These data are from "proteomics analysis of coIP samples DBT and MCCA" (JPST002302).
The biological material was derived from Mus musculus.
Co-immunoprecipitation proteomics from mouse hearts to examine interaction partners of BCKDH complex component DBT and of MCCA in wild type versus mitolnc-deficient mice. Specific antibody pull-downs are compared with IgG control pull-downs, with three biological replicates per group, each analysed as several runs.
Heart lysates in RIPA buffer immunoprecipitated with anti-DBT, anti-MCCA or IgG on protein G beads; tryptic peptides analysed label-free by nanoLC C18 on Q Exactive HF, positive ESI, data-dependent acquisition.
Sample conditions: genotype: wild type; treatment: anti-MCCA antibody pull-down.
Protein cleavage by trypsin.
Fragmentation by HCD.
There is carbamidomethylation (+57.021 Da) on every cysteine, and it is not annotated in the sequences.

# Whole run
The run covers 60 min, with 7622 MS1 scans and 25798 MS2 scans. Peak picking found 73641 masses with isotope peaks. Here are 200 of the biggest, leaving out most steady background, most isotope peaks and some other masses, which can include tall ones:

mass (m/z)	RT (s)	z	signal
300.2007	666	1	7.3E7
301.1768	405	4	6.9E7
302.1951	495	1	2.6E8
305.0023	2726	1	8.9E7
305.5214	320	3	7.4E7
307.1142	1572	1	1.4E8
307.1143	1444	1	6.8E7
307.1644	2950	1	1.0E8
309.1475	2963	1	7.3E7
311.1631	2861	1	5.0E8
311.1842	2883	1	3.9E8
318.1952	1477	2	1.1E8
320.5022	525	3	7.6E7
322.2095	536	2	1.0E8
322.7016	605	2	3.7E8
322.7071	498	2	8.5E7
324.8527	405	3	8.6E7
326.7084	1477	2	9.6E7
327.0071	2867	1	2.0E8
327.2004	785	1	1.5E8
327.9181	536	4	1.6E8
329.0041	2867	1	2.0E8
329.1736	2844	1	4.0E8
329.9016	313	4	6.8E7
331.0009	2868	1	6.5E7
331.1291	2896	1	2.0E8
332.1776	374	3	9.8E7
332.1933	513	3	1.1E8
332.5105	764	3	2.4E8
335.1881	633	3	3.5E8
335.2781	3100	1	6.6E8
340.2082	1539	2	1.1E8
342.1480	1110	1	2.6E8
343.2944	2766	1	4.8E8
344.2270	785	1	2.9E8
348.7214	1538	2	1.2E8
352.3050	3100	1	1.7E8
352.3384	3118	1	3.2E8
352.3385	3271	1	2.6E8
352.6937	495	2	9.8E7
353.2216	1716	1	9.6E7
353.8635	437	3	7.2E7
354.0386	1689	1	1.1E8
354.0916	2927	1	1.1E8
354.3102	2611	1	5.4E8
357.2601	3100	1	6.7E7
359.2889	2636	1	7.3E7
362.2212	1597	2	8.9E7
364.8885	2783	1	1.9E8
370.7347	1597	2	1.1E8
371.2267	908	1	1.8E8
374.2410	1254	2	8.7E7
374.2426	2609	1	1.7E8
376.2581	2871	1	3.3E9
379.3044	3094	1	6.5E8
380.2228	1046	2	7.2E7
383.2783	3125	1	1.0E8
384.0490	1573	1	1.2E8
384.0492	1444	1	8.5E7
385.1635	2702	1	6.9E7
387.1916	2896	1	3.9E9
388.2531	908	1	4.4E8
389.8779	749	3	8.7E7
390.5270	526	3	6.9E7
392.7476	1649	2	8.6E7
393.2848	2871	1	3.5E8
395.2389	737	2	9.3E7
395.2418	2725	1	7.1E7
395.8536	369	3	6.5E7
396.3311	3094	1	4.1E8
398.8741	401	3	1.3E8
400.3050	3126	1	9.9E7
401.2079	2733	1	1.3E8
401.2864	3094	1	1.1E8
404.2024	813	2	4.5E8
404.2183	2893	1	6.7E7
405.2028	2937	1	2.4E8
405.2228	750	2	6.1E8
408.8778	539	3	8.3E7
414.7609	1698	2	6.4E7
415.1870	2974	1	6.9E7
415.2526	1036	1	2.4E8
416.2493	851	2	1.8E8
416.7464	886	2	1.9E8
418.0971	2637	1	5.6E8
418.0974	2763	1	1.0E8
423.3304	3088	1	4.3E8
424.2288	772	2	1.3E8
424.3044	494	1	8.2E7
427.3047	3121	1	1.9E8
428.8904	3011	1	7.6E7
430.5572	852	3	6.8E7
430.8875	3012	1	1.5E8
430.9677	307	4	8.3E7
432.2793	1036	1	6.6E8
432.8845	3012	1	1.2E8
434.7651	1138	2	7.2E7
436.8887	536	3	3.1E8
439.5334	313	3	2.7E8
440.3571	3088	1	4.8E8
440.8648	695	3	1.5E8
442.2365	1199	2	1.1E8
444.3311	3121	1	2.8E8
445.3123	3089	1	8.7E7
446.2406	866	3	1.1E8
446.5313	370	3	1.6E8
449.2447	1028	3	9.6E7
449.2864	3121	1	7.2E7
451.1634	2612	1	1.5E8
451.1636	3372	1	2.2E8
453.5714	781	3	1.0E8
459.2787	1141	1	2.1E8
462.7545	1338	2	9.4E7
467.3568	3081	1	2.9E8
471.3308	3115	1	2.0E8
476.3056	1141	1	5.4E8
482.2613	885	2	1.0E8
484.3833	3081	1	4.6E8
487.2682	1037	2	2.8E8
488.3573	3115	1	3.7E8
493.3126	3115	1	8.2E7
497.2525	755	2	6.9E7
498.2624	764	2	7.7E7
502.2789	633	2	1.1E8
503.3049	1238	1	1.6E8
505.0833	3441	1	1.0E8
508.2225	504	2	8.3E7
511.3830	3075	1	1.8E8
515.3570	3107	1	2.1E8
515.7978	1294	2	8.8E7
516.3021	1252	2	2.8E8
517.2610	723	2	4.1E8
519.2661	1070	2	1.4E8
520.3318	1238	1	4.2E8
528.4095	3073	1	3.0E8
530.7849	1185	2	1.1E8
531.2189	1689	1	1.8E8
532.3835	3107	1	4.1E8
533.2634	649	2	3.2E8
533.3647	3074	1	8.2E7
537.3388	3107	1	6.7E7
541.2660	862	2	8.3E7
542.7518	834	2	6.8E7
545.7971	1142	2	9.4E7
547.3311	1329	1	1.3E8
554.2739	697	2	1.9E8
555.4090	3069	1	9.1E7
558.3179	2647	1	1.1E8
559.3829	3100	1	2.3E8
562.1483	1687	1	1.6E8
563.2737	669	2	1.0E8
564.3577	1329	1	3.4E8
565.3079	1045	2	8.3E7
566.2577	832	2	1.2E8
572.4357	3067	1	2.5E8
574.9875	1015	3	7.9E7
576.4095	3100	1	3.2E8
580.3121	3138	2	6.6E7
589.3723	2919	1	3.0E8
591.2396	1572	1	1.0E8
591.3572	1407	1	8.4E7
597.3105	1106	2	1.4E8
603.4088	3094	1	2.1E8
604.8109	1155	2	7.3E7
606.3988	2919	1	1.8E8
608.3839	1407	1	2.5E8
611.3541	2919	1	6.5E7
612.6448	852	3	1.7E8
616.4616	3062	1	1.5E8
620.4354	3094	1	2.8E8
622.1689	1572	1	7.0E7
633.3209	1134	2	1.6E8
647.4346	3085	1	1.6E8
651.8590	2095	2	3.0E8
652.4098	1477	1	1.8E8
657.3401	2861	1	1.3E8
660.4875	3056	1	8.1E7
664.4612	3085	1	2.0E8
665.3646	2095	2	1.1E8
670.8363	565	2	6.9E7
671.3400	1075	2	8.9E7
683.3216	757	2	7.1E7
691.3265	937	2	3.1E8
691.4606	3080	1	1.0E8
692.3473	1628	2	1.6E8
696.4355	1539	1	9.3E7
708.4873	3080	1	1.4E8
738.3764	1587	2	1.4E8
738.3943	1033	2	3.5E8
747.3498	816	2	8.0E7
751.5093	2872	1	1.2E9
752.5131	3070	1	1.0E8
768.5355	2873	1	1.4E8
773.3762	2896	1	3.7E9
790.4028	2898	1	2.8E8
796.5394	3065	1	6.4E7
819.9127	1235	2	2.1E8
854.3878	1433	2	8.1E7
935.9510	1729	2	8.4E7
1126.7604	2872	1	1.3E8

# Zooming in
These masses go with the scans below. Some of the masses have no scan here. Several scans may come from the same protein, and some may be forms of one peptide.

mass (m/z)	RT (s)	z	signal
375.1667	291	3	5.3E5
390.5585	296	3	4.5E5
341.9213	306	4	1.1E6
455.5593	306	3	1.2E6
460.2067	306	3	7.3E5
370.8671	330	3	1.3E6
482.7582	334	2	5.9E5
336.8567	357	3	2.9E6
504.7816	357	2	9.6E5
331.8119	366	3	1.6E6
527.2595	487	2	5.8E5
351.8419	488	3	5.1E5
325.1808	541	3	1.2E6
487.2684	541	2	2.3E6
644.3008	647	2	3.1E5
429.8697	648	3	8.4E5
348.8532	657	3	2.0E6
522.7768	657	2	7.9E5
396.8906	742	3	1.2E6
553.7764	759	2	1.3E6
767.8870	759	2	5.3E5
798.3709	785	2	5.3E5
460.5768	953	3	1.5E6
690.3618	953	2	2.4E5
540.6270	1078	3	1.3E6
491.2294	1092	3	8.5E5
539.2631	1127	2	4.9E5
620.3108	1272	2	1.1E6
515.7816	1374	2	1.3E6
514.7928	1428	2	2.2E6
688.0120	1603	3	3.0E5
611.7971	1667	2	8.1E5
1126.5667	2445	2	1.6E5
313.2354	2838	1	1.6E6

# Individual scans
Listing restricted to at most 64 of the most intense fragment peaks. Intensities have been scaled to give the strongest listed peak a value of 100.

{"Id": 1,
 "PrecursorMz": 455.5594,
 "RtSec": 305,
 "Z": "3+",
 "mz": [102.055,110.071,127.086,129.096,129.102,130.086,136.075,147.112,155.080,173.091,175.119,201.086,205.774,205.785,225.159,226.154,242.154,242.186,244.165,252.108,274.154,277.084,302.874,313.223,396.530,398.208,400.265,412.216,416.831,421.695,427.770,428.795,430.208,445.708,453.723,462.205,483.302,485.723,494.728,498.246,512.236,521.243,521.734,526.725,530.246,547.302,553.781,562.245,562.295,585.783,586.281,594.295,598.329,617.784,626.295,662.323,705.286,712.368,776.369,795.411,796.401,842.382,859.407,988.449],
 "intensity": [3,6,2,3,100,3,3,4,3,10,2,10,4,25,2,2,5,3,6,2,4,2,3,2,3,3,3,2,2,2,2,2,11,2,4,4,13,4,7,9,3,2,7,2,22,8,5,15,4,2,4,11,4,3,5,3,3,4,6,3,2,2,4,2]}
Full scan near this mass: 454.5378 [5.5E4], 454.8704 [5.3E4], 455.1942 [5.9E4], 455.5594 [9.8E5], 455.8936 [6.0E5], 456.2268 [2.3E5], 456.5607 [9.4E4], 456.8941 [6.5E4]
Putative peptide: LKAEM[+15.9949]NDM[+15.9949]RPK
Confidence: 99%
Lower-ranked matches: none close
From: Dystrophin (Dmd, P11531)
Ion assignments: 102.055 is E immonium; 129.102 is y(1)-H2O; 130.086 is y(1)-NH3; 147.112 is y(1); 225.159 is b(2)-NH3; 226.154 is y(2)-H2O; 242.154 is y(4)-CH4SO²⁺; 242.186 is b(2); 244.165 is y(2); 274.154 is y(4)²⁺; 313.223 is b(3); 400.265 is y(3); 430.208 is y(7)-CH4SO²⁺; 462.205 is y(7)²⁺; 483.302 is y(4)-CH4SO; 494.728 is y(8)-CH4SO²⁺; 526.725 is y(8)²⁺; 530.246 is y(9)-CH4SO²⁺; 547.302 is y(4); 562.245 is y(9)²⁺; 594.295 is y(10)-CH4SO²⁺; 598.329 is y(5)-CH4SO; 617.784 is y(10)-NH3²⁺; 626.295 is y(10)²⁺; 662.323 is y(5); 712.368 is y(6)-CH4SO; 776.369 is y(6); 859.407 is y(7)-CH4SO; 988.449 is y(8)-CH4SO

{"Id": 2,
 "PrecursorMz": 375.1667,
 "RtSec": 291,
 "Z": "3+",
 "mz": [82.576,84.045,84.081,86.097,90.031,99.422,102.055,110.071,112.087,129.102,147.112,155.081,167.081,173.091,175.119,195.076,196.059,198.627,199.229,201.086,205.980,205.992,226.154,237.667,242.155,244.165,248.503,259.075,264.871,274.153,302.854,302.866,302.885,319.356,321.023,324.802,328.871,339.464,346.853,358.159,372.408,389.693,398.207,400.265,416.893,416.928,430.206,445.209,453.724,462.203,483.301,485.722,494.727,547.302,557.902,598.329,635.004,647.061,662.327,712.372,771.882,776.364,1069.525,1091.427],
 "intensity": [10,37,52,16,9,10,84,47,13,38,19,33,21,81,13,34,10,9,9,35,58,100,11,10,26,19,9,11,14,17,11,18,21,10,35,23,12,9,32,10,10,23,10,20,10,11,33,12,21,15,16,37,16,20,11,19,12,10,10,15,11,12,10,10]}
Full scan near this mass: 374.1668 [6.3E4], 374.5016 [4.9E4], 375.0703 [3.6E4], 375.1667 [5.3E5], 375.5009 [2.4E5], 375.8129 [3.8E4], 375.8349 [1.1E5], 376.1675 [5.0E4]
Relative to scan 1, this peptide measures about 241.18 Da lighter. Shared peaks include scan 1's y(1), y(2), y(3), y(4), y(4)²⁺, y(5), y(6) and y(7)²⁺.
Putative peptide: AEM[+15.9949]NDM[+15.9949]RPK
Confidence: 99%
Lower-ranked matches: none close
From: Dystrophin (Dmd, P11531)
Ion assignments: 84.045 is E-H2O immonium; 84.081 is K-NH3 immonium; 102.055 is E immonium; 112.087 is R-NH3 immonium; 129.102 is y(1)-H2O; 147.112 is y(1); 173.091 is a(2); 201.086 is b(2); 226.154 is y(2)-H2O; 242.155 is y(4)-CH4SO²⁺; 244.165 is y(2); 274.153 is y(4)²⁺; 400.265 is y(3); 430.206 is y(7)-CH4SO²⁺; 462.203 is y(7)²⁺; 483.301 is y(4)-CH4SO; 547.302 is y(4); 598.329 is y(5)-CH4SO; 662.327 is y(5); 712.372 is y(6)-CH4SO; 776.364 is y(6)

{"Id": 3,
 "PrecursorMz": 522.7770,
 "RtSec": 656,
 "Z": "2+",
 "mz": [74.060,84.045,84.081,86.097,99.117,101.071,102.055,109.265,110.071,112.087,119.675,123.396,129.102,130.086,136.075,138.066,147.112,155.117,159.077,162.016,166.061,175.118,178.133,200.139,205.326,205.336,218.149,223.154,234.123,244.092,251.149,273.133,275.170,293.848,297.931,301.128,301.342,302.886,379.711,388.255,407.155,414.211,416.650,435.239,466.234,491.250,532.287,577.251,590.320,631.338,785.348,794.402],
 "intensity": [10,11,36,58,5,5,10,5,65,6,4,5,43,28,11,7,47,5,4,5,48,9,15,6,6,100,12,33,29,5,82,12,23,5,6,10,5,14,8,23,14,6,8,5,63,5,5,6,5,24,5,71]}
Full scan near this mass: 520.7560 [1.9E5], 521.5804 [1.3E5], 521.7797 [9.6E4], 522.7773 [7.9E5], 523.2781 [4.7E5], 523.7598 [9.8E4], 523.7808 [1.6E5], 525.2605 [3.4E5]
Putative peptide: LHYNELGAK
Confidence: 99%
Lower-ranked matches: none close
From: Dystrophin (Dmd, P11531)
Ion assignments: 84.045 is E-H2O immonium; 84.081 is K-NH3 immonium; 86.097 is L/I immonium; 102.055 is E immonium; 110.071 is H immonium; 129.102 is y(1)-H2O; 130.086 is y(1)-NH3; 136.075 is Y immonium; 147.112 is y(1); 200.139 is y(2)-H2O; 218.149 is y(2); 223.154 is a(2); 244.092 is int NE; 251.149 is b(2); 273.133 is int HY-CO; 275.170 is y(3); 301.128 is int HY; 388.255 is y(4); 407.155 is int YNE; 414.211 is b(3); 466.234 is y(8)²⁺; 631.338 is y(6); 794.402 is y(7)

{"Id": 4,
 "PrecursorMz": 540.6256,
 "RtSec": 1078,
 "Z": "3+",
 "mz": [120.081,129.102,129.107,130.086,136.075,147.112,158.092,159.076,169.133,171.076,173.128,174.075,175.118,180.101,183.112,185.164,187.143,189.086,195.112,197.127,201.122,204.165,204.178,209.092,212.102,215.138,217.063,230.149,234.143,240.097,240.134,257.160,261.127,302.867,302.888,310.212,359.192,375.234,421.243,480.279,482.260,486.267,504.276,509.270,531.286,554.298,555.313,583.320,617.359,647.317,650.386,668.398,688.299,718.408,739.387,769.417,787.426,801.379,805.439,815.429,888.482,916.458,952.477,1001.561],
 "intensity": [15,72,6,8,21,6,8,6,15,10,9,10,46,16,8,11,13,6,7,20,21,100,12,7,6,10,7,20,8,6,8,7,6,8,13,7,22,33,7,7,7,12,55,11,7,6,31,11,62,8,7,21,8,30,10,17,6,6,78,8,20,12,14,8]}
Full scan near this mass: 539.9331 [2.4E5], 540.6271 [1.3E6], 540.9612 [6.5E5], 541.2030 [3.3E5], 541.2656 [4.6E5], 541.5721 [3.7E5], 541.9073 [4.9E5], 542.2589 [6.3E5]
Putative peptide: TKEPVIM[+15.9949]STLETVR
Confidence: 99%
Lower-ranked matches: none close
From: Dystrophin (Dmd, P11531)
Ion assignments: 158.092 is y(1)-NH3; 169.133 is int PV-CO; 171.076 is int ST-H2O; 173.128 is int TV-CO; 175.118 is y(1); 180.101 is b(3)²⁺; 183.112 is int TV-H2O; 187.143 is int TL-CO; 189.086 is int ST; 197.127 is int PV; 201.122 is int TV; 215.138 is int TL; 230.149 is b(2); 257.160 is y(2)-NH3; 261.127 is int IM[+15.9949]; 310.212 is int PVI; 359.192 is b(3); 375.234 is y(3); 486.267 is y(4)-H2O; 504.276 is y(4); 555.313 is b(5); 617.359 is y(5); 650.386 is b(6)-H2O; 668.398 is b(6); 718.408 is y(6); 787.426 is y(7)-H2O; 805.439 is y(7); 815.429 is b(7); 888.482 is y(8)-CH4SO; 952.477 is y(8); 1001.561 is y(9)-CH4SO

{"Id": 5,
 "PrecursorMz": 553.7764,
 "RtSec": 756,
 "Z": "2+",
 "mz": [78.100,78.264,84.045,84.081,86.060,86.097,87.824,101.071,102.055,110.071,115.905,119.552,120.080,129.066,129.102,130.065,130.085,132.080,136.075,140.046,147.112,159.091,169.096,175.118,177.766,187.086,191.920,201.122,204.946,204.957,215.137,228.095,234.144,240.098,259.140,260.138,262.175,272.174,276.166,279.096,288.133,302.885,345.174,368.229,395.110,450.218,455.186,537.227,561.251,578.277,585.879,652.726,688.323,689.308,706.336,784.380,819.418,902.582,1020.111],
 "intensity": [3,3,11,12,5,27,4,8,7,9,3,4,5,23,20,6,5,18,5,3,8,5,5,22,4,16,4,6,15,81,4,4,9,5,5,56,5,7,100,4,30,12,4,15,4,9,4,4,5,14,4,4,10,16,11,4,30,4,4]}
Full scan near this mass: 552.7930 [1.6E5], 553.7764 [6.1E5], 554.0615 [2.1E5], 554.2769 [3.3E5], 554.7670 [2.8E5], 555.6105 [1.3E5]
Putative peptide: TWIQQSESK
Confidence: 99%
Lower-ranked matches: none close
From: Dystrophin (Dmd, P11531)
Ion assignments: 84.045 is E-H2O immonium; 84.081 is K-NH3 immonium; 86.097 is L/I immonium; 101.071 is Q immonium; 102.055 is E immonium; 129.102 is y(1)-H2O; 130.085 is y(1)-NH3; 147.112 is y(1); 159.091 is W immonium; 234.144 is y(2); 260.138 is a(2); 288.133 is b(2); 345.174 is y(3)-H2O; 450.218 is y(4); 561.251 is y(5)-NH3; 578.277 is y(5); 688.323 is y(6)-H2O; 689.308 is y(6)-NH3; 706.336 is y(6); 819.418 is y(7)

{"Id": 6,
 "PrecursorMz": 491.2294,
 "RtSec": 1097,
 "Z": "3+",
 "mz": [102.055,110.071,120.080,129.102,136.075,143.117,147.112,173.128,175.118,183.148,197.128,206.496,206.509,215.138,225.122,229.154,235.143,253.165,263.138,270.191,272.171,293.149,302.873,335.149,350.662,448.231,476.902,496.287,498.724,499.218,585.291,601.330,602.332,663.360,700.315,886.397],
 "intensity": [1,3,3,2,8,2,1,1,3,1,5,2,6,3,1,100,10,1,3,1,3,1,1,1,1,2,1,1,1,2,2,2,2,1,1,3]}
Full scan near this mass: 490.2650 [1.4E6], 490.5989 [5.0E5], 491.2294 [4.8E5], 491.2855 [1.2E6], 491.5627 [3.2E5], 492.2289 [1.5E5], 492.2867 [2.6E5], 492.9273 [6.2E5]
Putative peptide: ELNTQWDHICR
Confidence: 90%
Lower-ranked matches: none close
From: Dystrophin (Dmd, P11531)
Ion assignments: 102.055 is a(1); 110.071 is H immonium; 175.118 is y(1); 215.138 is a(2); 225.122 is b(2)-H2O; 293.149 is y(4)²⁺; 335.149 is y(2); 350.662 is y(5)²⁺; 448.231 is y(3); 498.724 is y(7)-H2O²⁺; 499.218 is y(7)-NH3²⁺; 585.291 is y(4); 700.315 is y(5); 886.397 is y(6)

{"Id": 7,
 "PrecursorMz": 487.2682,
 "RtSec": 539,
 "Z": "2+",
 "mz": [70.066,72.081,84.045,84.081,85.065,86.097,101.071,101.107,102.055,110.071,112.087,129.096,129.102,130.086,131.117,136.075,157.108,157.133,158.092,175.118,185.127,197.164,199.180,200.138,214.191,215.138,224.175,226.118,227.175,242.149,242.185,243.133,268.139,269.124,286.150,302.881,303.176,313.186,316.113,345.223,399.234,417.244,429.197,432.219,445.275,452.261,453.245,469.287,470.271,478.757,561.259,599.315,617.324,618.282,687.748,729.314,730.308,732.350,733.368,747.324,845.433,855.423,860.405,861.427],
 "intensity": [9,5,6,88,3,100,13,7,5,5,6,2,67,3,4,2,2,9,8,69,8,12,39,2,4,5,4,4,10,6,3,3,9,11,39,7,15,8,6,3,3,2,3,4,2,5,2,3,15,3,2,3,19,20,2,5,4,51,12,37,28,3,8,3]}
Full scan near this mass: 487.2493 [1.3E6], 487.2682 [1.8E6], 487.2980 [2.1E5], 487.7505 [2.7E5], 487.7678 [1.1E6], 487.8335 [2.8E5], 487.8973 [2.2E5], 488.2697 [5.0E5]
Putative peptide: KIDEALER
Confidence: 98%
Lower-ranked matches: none close
From: Dystrophin (Dmd, P11531)
Ion assignments: 84.045 is E-H2O immonium; 84.081 is K-NH3 immonium; 86.097 is L/I immonium; 101.107 is a(1); 102.055 is E immonium; 112.087 is R-NH3 immonium; 157.108 is y(1)-H2O; 157.133 is int AL-CO; 158.092 is y(1)-NH3; 175.118 is y(1); 185.127 is int AL; 214.191 is a(2); 215.138 is int LE-CO; 224.175 is b(2)-H2O; 242.185 is b(2); 243.133 is int LE; 286.150 is y(2)-H2O; 316.113 is int DEA; 399.234 is y(3)-H2O; 417.244 is y(3); 429.197 is int IDEA; 470.271 is y(4)-H2O; 478.757 is precursor-NH3²⁺; 599.315 is y(5)-H2O; 617.324 is y(5); 732.350 is y(6); 845.433 is y(7)

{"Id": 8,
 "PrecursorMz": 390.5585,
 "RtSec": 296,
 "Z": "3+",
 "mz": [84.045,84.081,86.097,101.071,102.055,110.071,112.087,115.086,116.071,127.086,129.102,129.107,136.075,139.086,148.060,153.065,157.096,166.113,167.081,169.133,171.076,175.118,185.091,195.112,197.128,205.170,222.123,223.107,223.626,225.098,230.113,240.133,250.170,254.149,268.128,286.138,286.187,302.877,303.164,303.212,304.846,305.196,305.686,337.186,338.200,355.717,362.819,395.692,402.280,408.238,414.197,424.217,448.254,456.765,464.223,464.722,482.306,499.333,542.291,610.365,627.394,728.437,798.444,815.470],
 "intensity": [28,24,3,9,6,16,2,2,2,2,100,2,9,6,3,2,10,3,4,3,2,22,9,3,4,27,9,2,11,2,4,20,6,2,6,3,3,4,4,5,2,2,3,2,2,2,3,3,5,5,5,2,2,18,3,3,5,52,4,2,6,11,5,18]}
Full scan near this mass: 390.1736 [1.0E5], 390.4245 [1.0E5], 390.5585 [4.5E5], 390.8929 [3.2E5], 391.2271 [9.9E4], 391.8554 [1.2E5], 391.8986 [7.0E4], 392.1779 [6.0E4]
Putative peptide: EKPSTQPVKR
Confidence: 99%
Lower-ranked matches: none close
From: Dystrophin (Dmd, P11531)
Ion assignments: 84.045 is E-H2O immonium; 84.081 is K-NH3 immonium; 101.071 is Q immonium; 102.055 is a(1); 112.087 is R-NH3 immonium; 175.118 is y(1); 240.133 is b(2)-H2O; 250.170 is y(4)²⁺; 268.128 is int PST-H2O; 286.138 is int PST; 286.187 is y(2)-NH3; 303.212 is y(2); 304.846 is y(8)³⁺; 305.686 is y(5)-NH3²⁺; 337.186 is b(3)-H2O; 355.717 is y(6)-H2O²⁺; 402.280 is y(3); 408.238 is y(7)²⁺; 414.197 is int PSTQ; 424.217 is b(4)-H2O; 448.254 is y(8)-NH3²⁺; 456.765 is y(8)²⁺; 482.306 is y(4)-NH3; 499.333 is y(4); 610.365 is y(5)-NH3; 627.394 is y(5); 728.437 is y(6); 798.444 is y(7)-NH3; 815.470 is y(7)

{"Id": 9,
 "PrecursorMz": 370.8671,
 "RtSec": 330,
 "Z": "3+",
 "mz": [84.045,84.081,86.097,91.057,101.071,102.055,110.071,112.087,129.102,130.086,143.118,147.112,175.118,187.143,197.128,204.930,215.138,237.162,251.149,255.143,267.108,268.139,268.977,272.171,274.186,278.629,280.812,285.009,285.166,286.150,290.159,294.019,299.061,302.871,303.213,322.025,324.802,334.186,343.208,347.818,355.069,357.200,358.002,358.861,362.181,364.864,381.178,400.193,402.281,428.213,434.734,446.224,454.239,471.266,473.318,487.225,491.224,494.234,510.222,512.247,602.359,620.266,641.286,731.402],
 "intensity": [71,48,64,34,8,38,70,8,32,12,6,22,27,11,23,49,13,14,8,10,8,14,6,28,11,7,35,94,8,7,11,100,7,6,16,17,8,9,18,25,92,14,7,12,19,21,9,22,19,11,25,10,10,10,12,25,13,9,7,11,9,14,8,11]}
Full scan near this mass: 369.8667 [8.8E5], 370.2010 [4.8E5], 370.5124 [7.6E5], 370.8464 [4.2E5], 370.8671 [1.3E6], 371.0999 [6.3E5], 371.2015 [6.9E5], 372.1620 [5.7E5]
Putative peptide: ELHEEAVRK
Confidence: 99%
Lower-ranked matches: none close
From: Dystrophin (Dmd, P11531)
Ion assignments: 84.045 is E-H2O immonium; 84.081 is K-NH3 immonium; 86.097 is L/I immonium; 102.055 is a(1); 110.071 is H immonium; 112.087 is R-NH3 immonium; 129.102 is y(1)-H2O; 130.086 is y(1)-NH3; 147.112 is y(1); 215.138 is a(2); 237.162 is y(4)²⁺; 290.159 is y(7)³⁺; 303.213 is y(2); 357.200 is y(6)-H2O²⁺; 362.181 is b(3)-H2O; 364.864 is precursor-H2O³⁺; 402.281 is y(3); 434.734 is y(7)²⁺; 473.318 is y(4); 491.224 is b(4)-H2O; 602.359 is y(5); 620.266 is b(5)-H2O; 731.402 is y(6)
Likely interfering peptide: RQDSLESM[+15.9949]K (3+), giving 285.166 is b(2); 381.178 is y(3); 400.193 is b(3); 487.225 is b(4); 510.222 is y(4)

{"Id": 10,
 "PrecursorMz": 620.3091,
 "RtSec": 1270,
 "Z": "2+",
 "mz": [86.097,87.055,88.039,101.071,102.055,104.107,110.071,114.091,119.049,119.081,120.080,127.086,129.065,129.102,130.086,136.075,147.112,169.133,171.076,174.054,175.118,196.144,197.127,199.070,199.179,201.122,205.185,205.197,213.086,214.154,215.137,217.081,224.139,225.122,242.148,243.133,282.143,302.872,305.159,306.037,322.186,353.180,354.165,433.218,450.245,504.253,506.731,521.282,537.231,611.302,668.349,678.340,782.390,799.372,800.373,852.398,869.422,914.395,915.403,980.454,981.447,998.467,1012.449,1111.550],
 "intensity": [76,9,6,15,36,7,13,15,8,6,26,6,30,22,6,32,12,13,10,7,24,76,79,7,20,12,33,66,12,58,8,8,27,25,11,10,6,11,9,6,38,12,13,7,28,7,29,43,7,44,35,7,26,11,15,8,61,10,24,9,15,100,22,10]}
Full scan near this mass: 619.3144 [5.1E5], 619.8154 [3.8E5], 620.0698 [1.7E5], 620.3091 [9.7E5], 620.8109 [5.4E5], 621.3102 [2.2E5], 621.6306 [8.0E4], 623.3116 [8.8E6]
Putative peptide: QIESNFAQFR
Confidence: 99%
Lower-ranked matches: none close
From: Dystrophin (Dmd, P11531)
Ion assignments: 86.097 is L/I immonium; 87.055 is N immonium; 101.071 is a(1); 102.055 is E immonium; 120.080 is F immonium; 175.118 is y(1); 199.070 is int ES-H2O; 214.154 is a(2); 215.137 is int IE-CO; 217.081 is int ES; 224.139 is b(2)-H2O; 225.122 is b(2)-NH3; 242.148 is b(2); 243.133 is int IE; 305.159 is y(2)-NH3; 322.186 is y(2); 353.180 is b(3)-H2O; 354.165 is b(3)-NH3; 433.218 is y(3)-NH3; 450.245 is y(3); 504.253 is y(4)-NH3; 521.282 is y(4); 611.302 is precursor-H2O²⁺; 668.349 is y(5); 782.390 is y(6); 852.398 is y(7)-NH3; 869.422 is y(7); 980.454 is y(8)-H2O; 981.447 is y(8)-NH3; 998.467 is y(8); 1111.550 is y(9)

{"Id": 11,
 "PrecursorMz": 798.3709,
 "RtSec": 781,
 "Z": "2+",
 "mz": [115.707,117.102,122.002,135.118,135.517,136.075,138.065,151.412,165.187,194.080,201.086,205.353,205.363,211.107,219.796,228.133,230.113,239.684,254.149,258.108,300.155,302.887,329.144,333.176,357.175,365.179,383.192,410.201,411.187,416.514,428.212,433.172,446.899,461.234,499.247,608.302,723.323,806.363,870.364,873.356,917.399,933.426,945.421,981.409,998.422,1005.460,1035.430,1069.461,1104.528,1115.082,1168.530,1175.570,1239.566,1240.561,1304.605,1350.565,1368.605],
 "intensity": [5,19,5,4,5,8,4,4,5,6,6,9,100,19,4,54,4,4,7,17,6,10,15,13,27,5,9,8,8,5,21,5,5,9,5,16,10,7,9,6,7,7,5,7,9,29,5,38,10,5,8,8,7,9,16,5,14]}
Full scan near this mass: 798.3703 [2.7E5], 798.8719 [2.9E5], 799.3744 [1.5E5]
Putative peptide: VQEAVAQM[+15.9949]DFQGEK
Confidence: 99%
Lower-ranked matches: none close
From: Dystrophin (Dmd, P11531)
Ion assignments: 201.086 is int EA; 211.107 is b(2)-NH3; 228.133 is b(2); 230.113 is int QE-CO; 258.108 is int QE; 300.155 is int EAV; 329.144 is int QEA; 333.176 is y(3); 357.175 is b(3); 410.201 is b(4)-H2O; 411.187 is b(4)-NH3; 428.212 is b(4); 461.234 is y(4); 608.302 is y(5); 723.323 is y(6); 806.363 is y(7)-CH4SO; 870.364 is y(7); 998.422 is y(8); 1005.460 is y(9)-CH4SO; 1069.461 is y(9); 1104.528 is y(10)-CH4SO; 1168.530 is y(10); 1175.570 is y(11)-CH4SO; 1239.566 is y(11); 1240.561 is y(11) M+1; 1304.605 is y(12)-CH4SO; 1368.605 is y(12)

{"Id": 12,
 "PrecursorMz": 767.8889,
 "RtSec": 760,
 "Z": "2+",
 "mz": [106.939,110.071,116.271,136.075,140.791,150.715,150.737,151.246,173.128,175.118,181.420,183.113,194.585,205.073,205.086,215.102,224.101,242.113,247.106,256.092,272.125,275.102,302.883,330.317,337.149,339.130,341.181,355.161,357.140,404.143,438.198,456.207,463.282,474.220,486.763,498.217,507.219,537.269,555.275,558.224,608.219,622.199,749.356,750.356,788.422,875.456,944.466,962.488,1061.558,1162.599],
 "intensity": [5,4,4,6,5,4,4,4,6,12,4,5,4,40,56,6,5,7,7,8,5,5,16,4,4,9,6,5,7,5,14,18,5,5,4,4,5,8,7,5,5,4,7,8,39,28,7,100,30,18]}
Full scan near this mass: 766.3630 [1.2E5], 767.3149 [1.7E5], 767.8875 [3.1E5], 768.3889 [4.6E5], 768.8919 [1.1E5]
Putative peptide: VN[+0.9840]GTTVSSPSTSLQR
Confidence: 98%
Lower-ranked matches: none close
From: Dystrophin (Dmd, P11531)
Ion assignments: 175.118 is y(1); 215.102 is b(2); 272.125 is b(3); 355.161 is b(4)-H2O; 456.207 is b(5)-H2O; 474.220 is b(5); 555.275 is b(6)-H2O; 788.422 is y(7); 875.456 is y(8); 962.488 is y(9); 1061.558 is y(10); 1162.599 is y(11)

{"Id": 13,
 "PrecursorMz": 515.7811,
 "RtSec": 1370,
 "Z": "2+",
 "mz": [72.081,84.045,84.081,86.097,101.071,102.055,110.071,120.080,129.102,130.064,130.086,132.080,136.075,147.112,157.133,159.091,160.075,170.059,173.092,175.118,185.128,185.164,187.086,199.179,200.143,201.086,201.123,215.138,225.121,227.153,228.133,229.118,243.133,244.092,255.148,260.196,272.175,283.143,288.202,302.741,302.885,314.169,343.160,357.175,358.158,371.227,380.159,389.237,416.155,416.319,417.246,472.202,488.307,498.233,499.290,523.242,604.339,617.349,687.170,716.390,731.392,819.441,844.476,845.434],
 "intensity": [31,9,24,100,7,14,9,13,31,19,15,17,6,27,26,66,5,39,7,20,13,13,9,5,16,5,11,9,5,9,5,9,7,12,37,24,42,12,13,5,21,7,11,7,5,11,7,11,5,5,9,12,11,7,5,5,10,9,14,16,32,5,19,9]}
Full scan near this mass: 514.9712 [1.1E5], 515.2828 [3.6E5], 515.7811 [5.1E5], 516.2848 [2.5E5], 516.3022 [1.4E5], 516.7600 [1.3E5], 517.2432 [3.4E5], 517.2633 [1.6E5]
Putative peptide: WLNEVELK
Confidence: 99%
Lower-ranked matches: none close
From: Dystrophin (Dmd, P11531)
Ion assignments: 72.081 is V immonium; 84.045 is E-H2O immonium; 84.081 is K-NH3 immonium; 86.097 is L/I immonium; 102.055 is E immonium; 129.102 is y(1)-H2O; 130.086 is y(1)-NH3; 147.112 is y(1); 159.091 is W immonium; 260.196 is y(2); 272.175 is a(2); 343.160 is int NEV; 357.175 is int LNE; 358.158 is int EVE; 371.227 is y(3)-H2O; 389.237 is y(3); 472.202 is int NEVE; 488.307 is y(4); 617.349 is y(5); 731.392 is y(6); 844.476 is y(7)

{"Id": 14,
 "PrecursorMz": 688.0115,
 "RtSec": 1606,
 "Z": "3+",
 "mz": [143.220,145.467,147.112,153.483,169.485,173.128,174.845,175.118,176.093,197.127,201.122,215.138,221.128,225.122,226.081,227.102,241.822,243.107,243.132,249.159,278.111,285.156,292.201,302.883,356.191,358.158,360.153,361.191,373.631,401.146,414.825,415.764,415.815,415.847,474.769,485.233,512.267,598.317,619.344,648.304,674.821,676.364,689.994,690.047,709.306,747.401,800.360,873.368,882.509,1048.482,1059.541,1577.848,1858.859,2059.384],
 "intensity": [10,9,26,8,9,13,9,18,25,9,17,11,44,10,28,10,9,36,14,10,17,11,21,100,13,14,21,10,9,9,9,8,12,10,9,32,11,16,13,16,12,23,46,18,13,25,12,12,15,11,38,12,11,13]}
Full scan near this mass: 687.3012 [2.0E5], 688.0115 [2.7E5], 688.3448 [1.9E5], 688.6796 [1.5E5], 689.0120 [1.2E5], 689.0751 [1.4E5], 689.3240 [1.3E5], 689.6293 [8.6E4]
Putative peptide: NQLEIYNQPSQAGPFDIK
Confidence: 99%
Lower-ranked matches: none close
From: Dystrophin (Dmd, P11531)
Ion assignments: 147.112 is y(1); 226.081 is b(2)-NH3; 243.107 is b(2); 356.191 is b(3); 360.153 is int PFD; 485.233 is b(4); 598.317 is b(5); 619.344 is y(5); 676.364 is y(6); 747.401 is y(7); 1059.541 is y(10)

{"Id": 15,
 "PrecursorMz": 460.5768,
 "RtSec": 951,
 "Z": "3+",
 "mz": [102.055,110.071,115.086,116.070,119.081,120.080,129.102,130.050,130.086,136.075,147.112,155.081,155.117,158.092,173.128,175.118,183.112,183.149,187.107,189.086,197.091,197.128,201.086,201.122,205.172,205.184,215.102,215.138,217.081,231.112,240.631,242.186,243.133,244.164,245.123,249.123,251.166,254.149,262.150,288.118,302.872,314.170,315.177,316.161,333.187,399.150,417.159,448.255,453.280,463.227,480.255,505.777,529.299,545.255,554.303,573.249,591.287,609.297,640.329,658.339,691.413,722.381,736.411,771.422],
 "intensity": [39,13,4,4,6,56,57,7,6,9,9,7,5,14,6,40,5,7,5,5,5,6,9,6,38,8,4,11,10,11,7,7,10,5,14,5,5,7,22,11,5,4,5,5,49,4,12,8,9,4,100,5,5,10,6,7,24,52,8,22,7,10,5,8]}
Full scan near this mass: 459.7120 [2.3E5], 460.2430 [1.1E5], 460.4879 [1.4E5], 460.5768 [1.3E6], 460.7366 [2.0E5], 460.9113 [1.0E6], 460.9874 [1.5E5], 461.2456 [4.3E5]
Putative peptide: IKSEAELEFASR
Confidence: 98%
Lower-ranked matches: none close
From: Dystrophin (Dmd, P11531)
Ion assignments: 102.055 is E immonium; 120.080 is F immonium; 158.092 is y(1)-NH3; 175.118 is y(1); 189.086 is int SE-CO; 201.086 is int EA; 215.138 is int EL-CO; 217.081 is int SE; 240.631 is y(4)²⁺; 242.186 is b(2); 243.133 is int EL; 245.123 is y(2)-NH3; 262.150 is y(2); 288.118 is int SEA; 314.170 is int AEL; 315.177 is y(3)-H2O; 316.161 is y(3)-NH3; 333.187 is y(3); 417.159 is int SEAE; 463.227 is y(4)-NH3; 480.255 is y(4); 529.299 is b(5); 591.287 is y(5)-H2O; 609.297 is y(5); 640.329 is b(6)-H2O; 658.339 is b(6); 722.381 is y(6); 771.422 is b(7)

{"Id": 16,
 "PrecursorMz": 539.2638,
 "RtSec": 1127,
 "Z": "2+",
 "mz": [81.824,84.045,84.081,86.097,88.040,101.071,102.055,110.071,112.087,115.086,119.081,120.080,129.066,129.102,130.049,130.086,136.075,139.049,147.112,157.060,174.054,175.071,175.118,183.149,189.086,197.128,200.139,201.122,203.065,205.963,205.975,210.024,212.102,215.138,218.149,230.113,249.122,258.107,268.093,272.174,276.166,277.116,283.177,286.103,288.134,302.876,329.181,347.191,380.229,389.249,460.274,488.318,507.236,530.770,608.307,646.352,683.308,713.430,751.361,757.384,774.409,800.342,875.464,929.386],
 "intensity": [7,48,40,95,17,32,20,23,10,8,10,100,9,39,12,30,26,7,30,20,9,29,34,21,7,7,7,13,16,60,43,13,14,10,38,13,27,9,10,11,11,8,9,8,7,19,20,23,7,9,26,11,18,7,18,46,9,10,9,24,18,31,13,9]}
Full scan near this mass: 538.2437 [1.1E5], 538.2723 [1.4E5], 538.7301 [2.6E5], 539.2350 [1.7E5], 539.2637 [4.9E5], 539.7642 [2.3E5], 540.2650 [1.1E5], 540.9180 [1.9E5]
Putative peptide: DSTQWLEAK
Confidence: 99%
Lower-ranked matches: none close
From: Dystrophin (Dmd, P11531)
Ion assignments: 84.045 is E-H2O immonium; 84.081 is K-NH3 immonium; 86.097 is L/I immonium; 88.040 is a(1); 101.071 is Q immonium; 102.055 is E immonium; 129.102 is y(1)-H2O; 130.086 is y(1)-NH3; 147.112 is y(1); 175.071 is a(2); 200.139 is y(2)-H2O; 201.122 is y(2)-NH3; 203.065 is b(2); 218.149 is y(2); 286.103 is b(3)-H2O; 329.181 is y(3)-H2O; 347.191 is y(3); 460.274 is y(4); 646.352 is y(5); 757.384 is y(6)-NH3; 774.409 is y(6); 875.464 is y(7)

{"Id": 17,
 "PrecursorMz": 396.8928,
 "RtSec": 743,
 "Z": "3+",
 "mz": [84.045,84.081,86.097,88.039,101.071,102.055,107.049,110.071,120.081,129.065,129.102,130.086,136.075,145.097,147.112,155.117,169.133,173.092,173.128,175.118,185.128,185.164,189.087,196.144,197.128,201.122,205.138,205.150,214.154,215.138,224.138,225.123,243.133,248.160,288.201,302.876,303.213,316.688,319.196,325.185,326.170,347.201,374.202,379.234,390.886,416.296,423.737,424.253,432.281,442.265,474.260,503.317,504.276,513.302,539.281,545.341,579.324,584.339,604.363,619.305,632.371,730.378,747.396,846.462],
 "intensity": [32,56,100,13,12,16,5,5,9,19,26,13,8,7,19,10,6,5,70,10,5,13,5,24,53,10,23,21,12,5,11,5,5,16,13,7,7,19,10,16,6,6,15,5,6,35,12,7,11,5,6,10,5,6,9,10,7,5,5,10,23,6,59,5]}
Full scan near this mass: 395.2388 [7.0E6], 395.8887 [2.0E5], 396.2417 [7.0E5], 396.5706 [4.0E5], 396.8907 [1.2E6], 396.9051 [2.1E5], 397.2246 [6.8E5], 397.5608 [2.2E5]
Putative peptide: QITVDSELRK
Confidence: 90%
Lower-ranked matches: none close
From: Dystrophin (Dmd, P11531)
Ion assignments: 84.045 is E-H2O immonium; 84.081 is K-NH3 immonium; 86.097 is L/I immonium; 88.039 is D immonium; 101.071 is a(1); 102.055 is E immonium; 129.102 is y(1)-H2O; 130.086 is y(1)-NH3; 147.112 is y(1); 173.128 is int TV-CO; 197.128 is int IT-H2O; 201.122 is int TV; 214.154 is a(2); 215.138 is int IT; 224.138 is b(2)-H2O; 225.123 is b(2)-NH3; 243.133 is int EL; 303.213 is y(2); 316.688 is y(5)²⁺; 325.185 is b(3)-H2O; 326.170 is b(3)-NH3; 374.202 is y(6)²⁺; 390.886 is precursor-H2O³⁺; 416.296 is y(3); 423.737 is y(7)²⁺; 424.253 is b(4)-H2O; 442.265 is b(4); 474.260 is y(8)²⁺; 539.281 is b(5)-H2O; 545.341 is y(4); 632.371 is y(5); 730.378 is y(6)-NH3; 747.396 is y(6); 846.462 is y(7)

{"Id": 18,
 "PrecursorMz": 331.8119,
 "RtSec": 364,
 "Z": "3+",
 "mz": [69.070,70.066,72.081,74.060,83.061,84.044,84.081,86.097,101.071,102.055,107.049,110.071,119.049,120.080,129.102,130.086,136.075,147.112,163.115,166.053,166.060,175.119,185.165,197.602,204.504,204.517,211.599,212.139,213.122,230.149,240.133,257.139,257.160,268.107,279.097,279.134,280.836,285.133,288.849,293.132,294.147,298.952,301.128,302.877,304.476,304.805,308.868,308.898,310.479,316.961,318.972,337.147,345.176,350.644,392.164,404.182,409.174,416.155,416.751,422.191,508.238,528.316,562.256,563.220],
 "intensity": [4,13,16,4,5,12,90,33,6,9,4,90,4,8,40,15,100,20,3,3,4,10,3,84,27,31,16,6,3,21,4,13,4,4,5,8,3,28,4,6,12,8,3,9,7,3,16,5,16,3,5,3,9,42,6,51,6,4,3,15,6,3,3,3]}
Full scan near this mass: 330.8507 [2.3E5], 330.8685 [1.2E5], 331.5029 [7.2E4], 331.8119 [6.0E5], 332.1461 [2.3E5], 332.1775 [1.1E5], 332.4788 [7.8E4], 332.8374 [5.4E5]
Putative peptide: HFHYDM[+15.9949]K
Confidence: 99%
Lower-ranked matches: none close
From: Dystrophin (Dmd, P11531)
Ion assignments: 74.060 is y(1)²⁺; 84.081 is K-NH3 immonium; 110.071 is H immonium; 120.080 is F immonium; 129.102 is y(1)-H2O; 130.086 is y(1)-NH3; 136.075 is Y immonium; 147.112 is y(1); 211.599 is b(3)²⁺; 230.149 is y(2)-CH4SO; 257.139 is a(2); 279.097 is int YD; 285.133 is b(2); 293.132 is b(4)²⁺; 294.147 is y(2); 301.128 is int HY; 310.479 is precursor-CH4SO³⁺; 345.176 is y(3)-CH4SO; 350.644 is b(5)²⁺; 404.182 is b(3)-H2O; 409.174 is y(3); 416.155 is int HYD; 422.191 is b(3); 508.238 is y(4)-CH4SO; 563.220 is int FHYD

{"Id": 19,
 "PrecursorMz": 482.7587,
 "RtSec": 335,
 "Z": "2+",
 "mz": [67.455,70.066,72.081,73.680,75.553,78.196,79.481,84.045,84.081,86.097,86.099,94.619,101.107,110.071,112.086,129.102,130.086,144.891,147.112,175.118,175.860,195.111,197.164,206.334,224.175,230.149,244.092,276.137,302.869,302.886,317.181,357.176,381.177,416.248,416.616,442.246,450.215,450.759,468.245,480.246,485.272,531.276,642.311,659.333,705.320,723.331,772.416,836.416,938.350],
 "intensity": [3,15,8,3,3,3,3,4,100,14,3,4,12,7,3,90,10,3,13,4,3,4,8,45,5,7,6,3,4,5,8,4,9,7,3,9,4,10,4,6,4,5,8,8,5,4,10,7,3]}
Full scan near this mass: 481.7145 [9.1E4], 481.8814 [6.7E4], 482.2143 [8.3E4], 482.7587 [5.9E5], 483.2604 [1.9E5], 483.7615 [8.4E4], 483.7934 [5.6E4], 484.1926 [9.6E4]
Putative peptide: KLQDVSM[+15.9949]K
Confidence: 99%
Lower-ranked matches: none close
From: Dystrophin (Dmd, P11531)
Ion assignments: 72.081 is V immonium; 84.045 is Q-NH3 immonium; 84.081 is K-NH3 immonium; 86.097 is L/I immonium; 101.107 is a(1); 129.102 is y(1)-H2O; 130.086 is y(1)-NH3; 147.112 is y(1); 224.175 is b(2)-H2O; 230.149 is y(2)-CH4SO; 276.137 is y(2)-H2O; 317.181 is y(3)-CH4SO; 381.177 is y(3); 416.248 is y(4)-CH4SO; 450.759 is precursor-CH4SO²⁺; 468.245 is b(4)-NH3; 480.246 is y(4); 485.272 is b(4); 531.276 is y(5)-CH4SO; 659.333 is y(6)-CH4SO; 705.320 is y(6)-H2O; 723.331 is y(6); 772.416 is y(7)-CH4SO; 836.416 is y(7)

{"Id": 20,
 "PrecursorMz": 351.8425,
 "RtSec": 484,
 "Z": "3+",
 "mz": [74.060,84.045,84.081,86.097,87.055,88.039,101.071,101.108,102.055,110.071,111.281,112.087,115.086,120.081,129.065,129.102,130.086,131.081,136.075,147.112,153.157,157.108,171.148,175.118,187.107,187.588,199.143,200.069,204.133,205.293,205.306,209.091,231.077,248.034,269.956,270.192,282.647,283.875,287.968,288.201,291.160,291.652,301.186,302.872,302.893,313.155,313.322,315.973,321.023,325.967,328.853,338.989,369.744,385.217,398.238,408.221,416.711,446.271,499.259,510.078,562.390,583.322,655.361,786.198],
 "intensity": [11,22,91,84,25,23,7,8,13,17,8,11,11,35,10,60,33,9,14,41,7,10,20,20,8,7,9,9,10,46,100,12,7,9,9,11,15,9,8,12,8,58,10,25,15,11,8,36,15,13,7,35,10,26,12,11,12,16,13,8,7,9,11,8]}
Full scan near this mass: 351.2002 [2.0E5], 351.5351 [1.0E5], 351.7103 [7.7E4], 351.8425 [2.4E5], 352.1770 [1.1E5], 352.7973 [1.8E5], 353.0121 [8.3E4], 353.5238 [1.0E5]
Putative peptide: RLDNM[+15.9949]NFK
Confidence: 95%
Lower-ranked matches: none close
From: Dystrophin (Dmd, P11531)
Ion assignments: 74.060 is y(1)²⁺; 84.081 is K-NH3 immonium; 86.097 is L/I immonium; 87.055 is N immonium; 88.039 is D immonium; 101.108 is K immonium; 112.087 is R-NH3 immonium; 120.081 is F immonium; 129.102 is y(1)-H2O; 130.086 is y(1)-NH3; 147.112 is y(1); 270.192 is b(2); 385.217 is b(3); 408.221 is y(3); 499.259 is b(4)

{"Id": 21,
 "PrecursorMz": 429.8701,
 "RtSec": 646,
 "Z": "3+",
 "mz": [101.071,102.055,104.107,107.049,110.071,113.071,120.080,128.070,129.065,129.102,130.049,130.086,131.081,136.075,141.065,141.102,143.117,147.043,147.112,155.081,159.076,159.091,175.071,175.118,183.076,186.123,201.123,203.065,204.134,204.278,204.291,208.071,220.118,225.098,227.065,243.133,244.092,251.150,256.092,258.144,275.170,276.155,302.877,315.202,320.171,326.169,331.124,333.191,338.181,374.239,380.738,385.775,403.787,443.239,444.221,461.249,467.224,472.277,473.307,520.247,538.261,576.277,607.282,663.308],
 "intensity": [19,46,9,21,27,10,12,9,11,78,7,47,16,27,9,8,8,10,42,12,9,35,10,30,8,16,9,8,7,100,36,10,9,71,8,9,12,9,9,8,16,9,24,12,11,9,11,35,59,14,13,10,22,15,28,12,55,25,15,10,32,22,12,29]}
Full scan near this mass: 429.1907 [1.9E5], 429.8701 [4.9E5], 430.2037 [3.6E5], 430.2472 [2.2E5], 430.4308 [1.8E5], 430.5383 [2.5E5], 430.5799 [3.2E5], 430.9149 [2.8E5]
Putative peptide: SHLEASSDQWK
Confidence: 99%
Lower-ranked matches: none close
From: Dystrophin (Dmd, P11531)
Ion assignments: 101.071 is Q immonium; 102.055 is E immonium; 110.071 is H immonium; 129.102 is y(1)-H2O; 130.086 is y(1)-NH3; 147.112 is y(1); 159.091 is W immonium; 225.098 is b(2); 320.171 is b(3)-H2O; 331.124 is int SDQ; 333.191 is y(2); 338.181 is b(3); 443.239 is y(3)-H2O; 444.221 is y(3)-NH3; 461.249 is y(3); 467.224 is b(4); 520.247 is b(5)-H2O; 538.261 is b(5); 576.277 is y(4); 607.282 is b(6)-H2O; 663.308 is y(5)

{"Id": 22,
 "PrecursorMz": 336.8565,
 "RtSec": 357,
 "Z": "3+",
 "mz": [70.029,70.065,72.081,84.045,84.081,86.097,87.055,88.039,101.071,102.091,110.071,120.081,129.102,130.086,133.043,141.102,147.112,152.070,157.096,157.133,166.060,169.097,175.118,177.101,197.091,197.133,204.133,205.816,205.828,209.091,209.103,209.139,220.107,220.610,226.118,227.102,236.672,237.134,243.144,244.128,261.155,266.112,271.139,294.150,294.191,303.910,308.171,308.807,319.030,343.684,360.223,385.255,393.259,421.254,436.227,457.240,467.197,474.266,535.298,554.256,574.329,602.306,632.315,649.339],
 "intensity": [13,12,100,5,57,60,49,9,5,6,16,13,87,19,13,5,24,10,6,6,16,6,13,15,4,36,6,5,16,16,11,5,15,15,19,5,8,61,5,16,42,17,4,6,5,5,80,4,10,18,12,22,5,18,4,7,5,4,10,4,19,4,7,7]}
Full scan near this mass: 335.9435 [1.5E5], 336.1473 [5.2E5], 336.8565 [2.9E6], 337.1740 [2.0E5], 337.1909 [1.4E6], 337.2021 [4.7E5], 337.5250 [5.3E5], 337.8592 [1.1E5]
Putative peptide: VHALNNVNK
Confidence: 99%
Lower-ranked matches: none close
From: Dystrophin (Dmd, P11531)
Ion assignments: 72.081 is V immonium; 84.081 is K-NH3 immonium; 86.097 is L/I immonium; 87.055 is N immonium; 110.071 is H immonium; 129.102 is y(1)-H2O; 130.086 is y(1)-NH3; 147.112 is y(1); 209.103 is int HA; 209.139 is a(2); 237.134 is b(2); 243.144 is y(2)-H2O; 244.128 is y(2)-NH3; 261.155 is y(2); 308.171 is b(3); 360.223 is y(3); 393.259 is a(4); 421.254 is b(4); 436.227 is int HALN; 457.240 is y(4)-NH3; 474.266 is y(4); 535.298 is b(5); 632.315 is b(6)-NH3; 649.339 is b(6)

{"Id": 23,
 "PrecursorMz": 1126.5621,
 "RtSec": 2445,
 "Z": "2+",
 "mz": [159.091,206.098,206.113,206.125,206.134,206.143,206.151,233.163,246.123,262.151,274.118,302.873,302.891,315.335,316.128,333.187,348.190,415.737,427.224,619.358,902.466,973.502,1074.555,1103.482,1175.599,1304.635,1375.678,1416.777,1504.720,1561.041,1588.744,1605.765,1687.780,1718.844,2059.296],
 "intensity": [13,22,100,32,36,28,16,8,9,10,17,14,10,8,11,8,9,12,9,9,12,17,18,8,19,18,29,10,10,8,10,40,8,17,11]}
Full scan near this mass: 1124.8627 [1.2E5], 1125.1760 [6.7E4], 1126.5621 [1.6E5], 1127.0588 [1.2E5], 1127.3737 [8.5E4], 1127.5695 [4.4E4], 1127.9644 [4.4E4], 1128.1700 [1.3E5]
Putative peptide: FLSWITEAETTANVLQDASR
Confidence: 99%
Lower-ranked matches: none close
From: Dystrophin (Dmd, P11531)
Ion assignments: 159.091 is W immonium; 233.163 is a(2); 262.151 is y(2); 333.187 is y(3); 348.190 is b(3); 902.466 is y(8); 973.502 is y(9); 1074.555 is y(10); 1175.599 is y(11); 1304.635 is y(12); 1375.678 is y(13); 1504.720 is y(14); 1588.744 is y(15)-NH3; 1605.765 is y(15); 1718.844 is y(16)

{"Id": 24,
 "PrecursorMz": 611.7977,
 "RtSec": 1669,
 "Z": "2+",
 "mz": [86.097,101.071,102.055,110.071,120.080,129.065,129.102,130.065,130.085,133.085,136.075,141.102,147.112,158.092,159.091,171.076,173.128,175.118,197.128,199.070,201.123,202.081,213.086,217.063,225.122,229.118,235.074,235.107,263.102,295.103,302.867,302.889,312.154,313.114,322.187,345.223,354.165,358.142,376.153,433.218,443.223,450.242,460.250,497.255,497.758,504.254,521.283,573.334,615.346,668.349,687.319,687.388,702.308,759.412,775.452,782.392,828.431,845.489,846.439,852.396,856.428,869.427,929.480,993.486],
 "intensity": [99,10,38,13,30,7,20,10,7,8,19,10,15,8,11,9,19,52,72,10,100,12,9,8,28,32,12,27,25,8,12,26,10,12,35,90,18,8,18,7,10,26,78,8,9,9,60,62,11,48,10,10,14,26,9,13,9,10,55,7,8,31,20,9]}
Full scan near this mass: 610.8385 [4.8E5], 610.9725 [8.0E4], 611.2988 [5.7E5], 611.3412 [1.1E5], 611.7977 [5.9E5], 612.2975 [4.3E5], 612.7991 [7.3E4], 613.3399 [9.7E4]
Relative to scan 10, this peptide measures about 17.02 Da lighter. Recurring here: scan 10's y(1), y(2), y(3), y(4), y(5), y(6) and y(7). Shifted by that mass: scan 10's b(2) to 225.122.
Putative peptide: [-17.0265]-QIESNFAQFR
Confidence: 99%
Lower-ranked matches: none close
From: Dystrophin (Dmd, P11531)
Ion assignments: 86.097 is L/I immonium; 101.071 is Q immonium; 102.055 is E immonium; 120.080 is F immonium; 158.092 is y(1)-NH3; 175.118 is y(1); 197.128 is a(2); 225.122 is b(2); 322.187 is y(2); 354.165 is b(3); 433.218 is y(3)-NH3; 450.242 is y(3); 504.254 is y(4)-NH3; 521.283 is y(4); 668.349 is y(5); 702.308 is b(6); 782.392 is y(6); 852.396 is y(7)-NH3; 869.427 is y(7)

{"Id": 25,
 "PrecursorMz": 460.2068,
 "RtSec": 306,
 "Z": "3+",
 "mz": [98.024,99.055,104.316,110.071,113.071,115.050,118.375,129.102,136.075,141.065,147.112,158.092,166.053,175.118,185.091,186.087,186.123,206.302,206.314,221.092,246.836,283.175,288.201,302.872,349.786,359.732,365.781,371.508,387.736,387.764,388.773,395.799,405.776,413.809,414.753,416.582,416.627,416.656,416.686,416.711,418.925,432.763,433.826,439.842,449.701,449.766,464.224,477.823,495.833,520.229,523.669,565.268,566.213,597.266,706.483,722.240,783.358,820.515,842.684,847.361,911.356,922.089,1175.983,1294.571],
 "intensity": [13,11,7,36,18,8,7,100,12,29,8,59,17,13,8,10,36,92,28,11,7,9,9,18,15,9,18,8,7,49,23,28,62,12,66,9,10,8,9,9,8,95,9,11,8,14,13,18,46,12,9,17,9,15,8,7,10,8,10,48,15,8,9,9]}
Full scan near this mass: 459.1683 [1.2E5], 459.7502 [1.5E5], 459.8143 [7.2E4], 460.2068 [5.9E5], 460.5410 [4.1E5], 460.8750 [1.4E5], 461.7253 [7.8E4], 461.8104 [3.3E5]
Putative peptide: NAPGKPM[+15.9949]REDTM[+15.9949]
Confidence: 90%
Lower-ranked matches: none close
From: Dystrophin (Dmd, P11531)
Ion assignments: 158.092 is a(2); 166.053 is y(1); 186.087 is b(2); 520.229 is y(8)²⁺; 565.268 is y(10)-CH4SO²⁺; 597.266 is y(10)²⁺; 847.361 is y(7)-CH4SO; 911.356 is y(7)

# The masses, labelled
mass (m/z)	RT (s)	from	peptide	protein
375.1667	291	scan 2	AEM[+15.9949]NDM[+15.9949]RPK	Dmd
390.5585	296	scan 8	EKPSTQPVKR	Dmd
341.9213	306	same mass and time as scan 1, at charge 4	LKAEM[+15.9949]NDM[+15.9949]RPK	Dmd
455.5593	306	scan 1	LKAEM[+15.9949]NDM[+15.9949]RPK	Dmd
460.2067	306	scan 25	NAPGKPM[+15.9949]REDTM[+15.9949]	Dmd
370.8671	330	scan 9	ELHEEAVRK	Dmd
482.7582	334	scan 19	KLQDVSM[+15.9949]K	Dmd
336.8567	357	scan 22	VHALNNVNK	Dmd
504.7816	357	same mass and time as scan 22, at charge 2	VHALNNVNK	Dmd
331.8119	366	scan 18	HFHYDM[+15.9949]K	Dmd
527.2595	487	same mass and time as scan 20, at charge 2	RLDNM[+15.9949]NFK	Dmd
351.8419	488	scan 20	RLDNM[+15.9949]NFK	Dmd
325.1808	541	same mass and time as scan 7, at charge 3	KIDEALER	Dmd
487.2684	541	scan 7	KIDEALER	Dmd
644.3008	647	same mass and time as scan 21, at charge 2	SHLEASSDQWK	Dmd
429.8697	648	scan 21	SHLEASSDQWK	Dmd
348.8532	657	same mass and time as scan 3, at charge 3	LHYNELGAK	Dmd
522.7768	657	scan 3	LHYNELGAK	Dmd
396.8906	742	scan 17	QITVDSELRK	Dmd
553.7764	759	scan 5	TWIQQSESK	Dmd
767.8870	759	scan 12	VN[+0.9840]GTTVSSPSTSLQR	Dmd
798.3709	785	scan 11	VQEAVAQM[+15.9949]DFQGEK	Dmd
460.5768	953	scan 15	IKSEAELEFASR	Dmd
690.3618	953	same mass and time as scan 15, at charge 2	IKSEAELEFASR	Dmd
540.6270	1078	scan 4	TKEPVIM[+15.9949]STLETVR	Dmd
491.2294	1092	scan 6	ELNTQWDHICR	Dmd
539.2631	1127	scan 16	DSTQWLEAK	Dmd
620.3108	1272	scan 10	QIESNFAQFR	Dmd
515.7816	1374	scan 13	WLNEVELK	Dmd
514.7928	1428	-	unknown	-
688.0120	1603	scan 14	NQLEIYNQPSQAGPFDIK	Dmd
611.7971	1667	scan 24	[-17.0265]-QIESNFAQFR	Dmd
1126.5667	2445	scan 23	FLSWITEAETTANVLQDASR	Dmd
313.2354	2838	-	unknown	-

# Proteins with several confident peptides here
- Scans 1, 2, 3, 4, 5, 6, 7, 8, 9, 10, 11, 12, 13, 14, 15, 16, 17, 18, 19, 20, 21, 22, 23, 24 and 25: 24 peptides of Dystrophin (Dmd, P11531). These scans cover residues 71-79, 715-724, 955-963, 1117-1128, 1135-1145, 1283-1290, 1355-1363, 1452-1459, 1552-1560, 1722-1732, 1960-1969, 2076-2089, 2110-2116, 2342-2359, 2385-2394, 2574-2582, 2694-2713, 2771-2778, 2791-2801, 2850-2863, 2921-2928, 3599-3613 and 3667-3678 of its 3678 residues.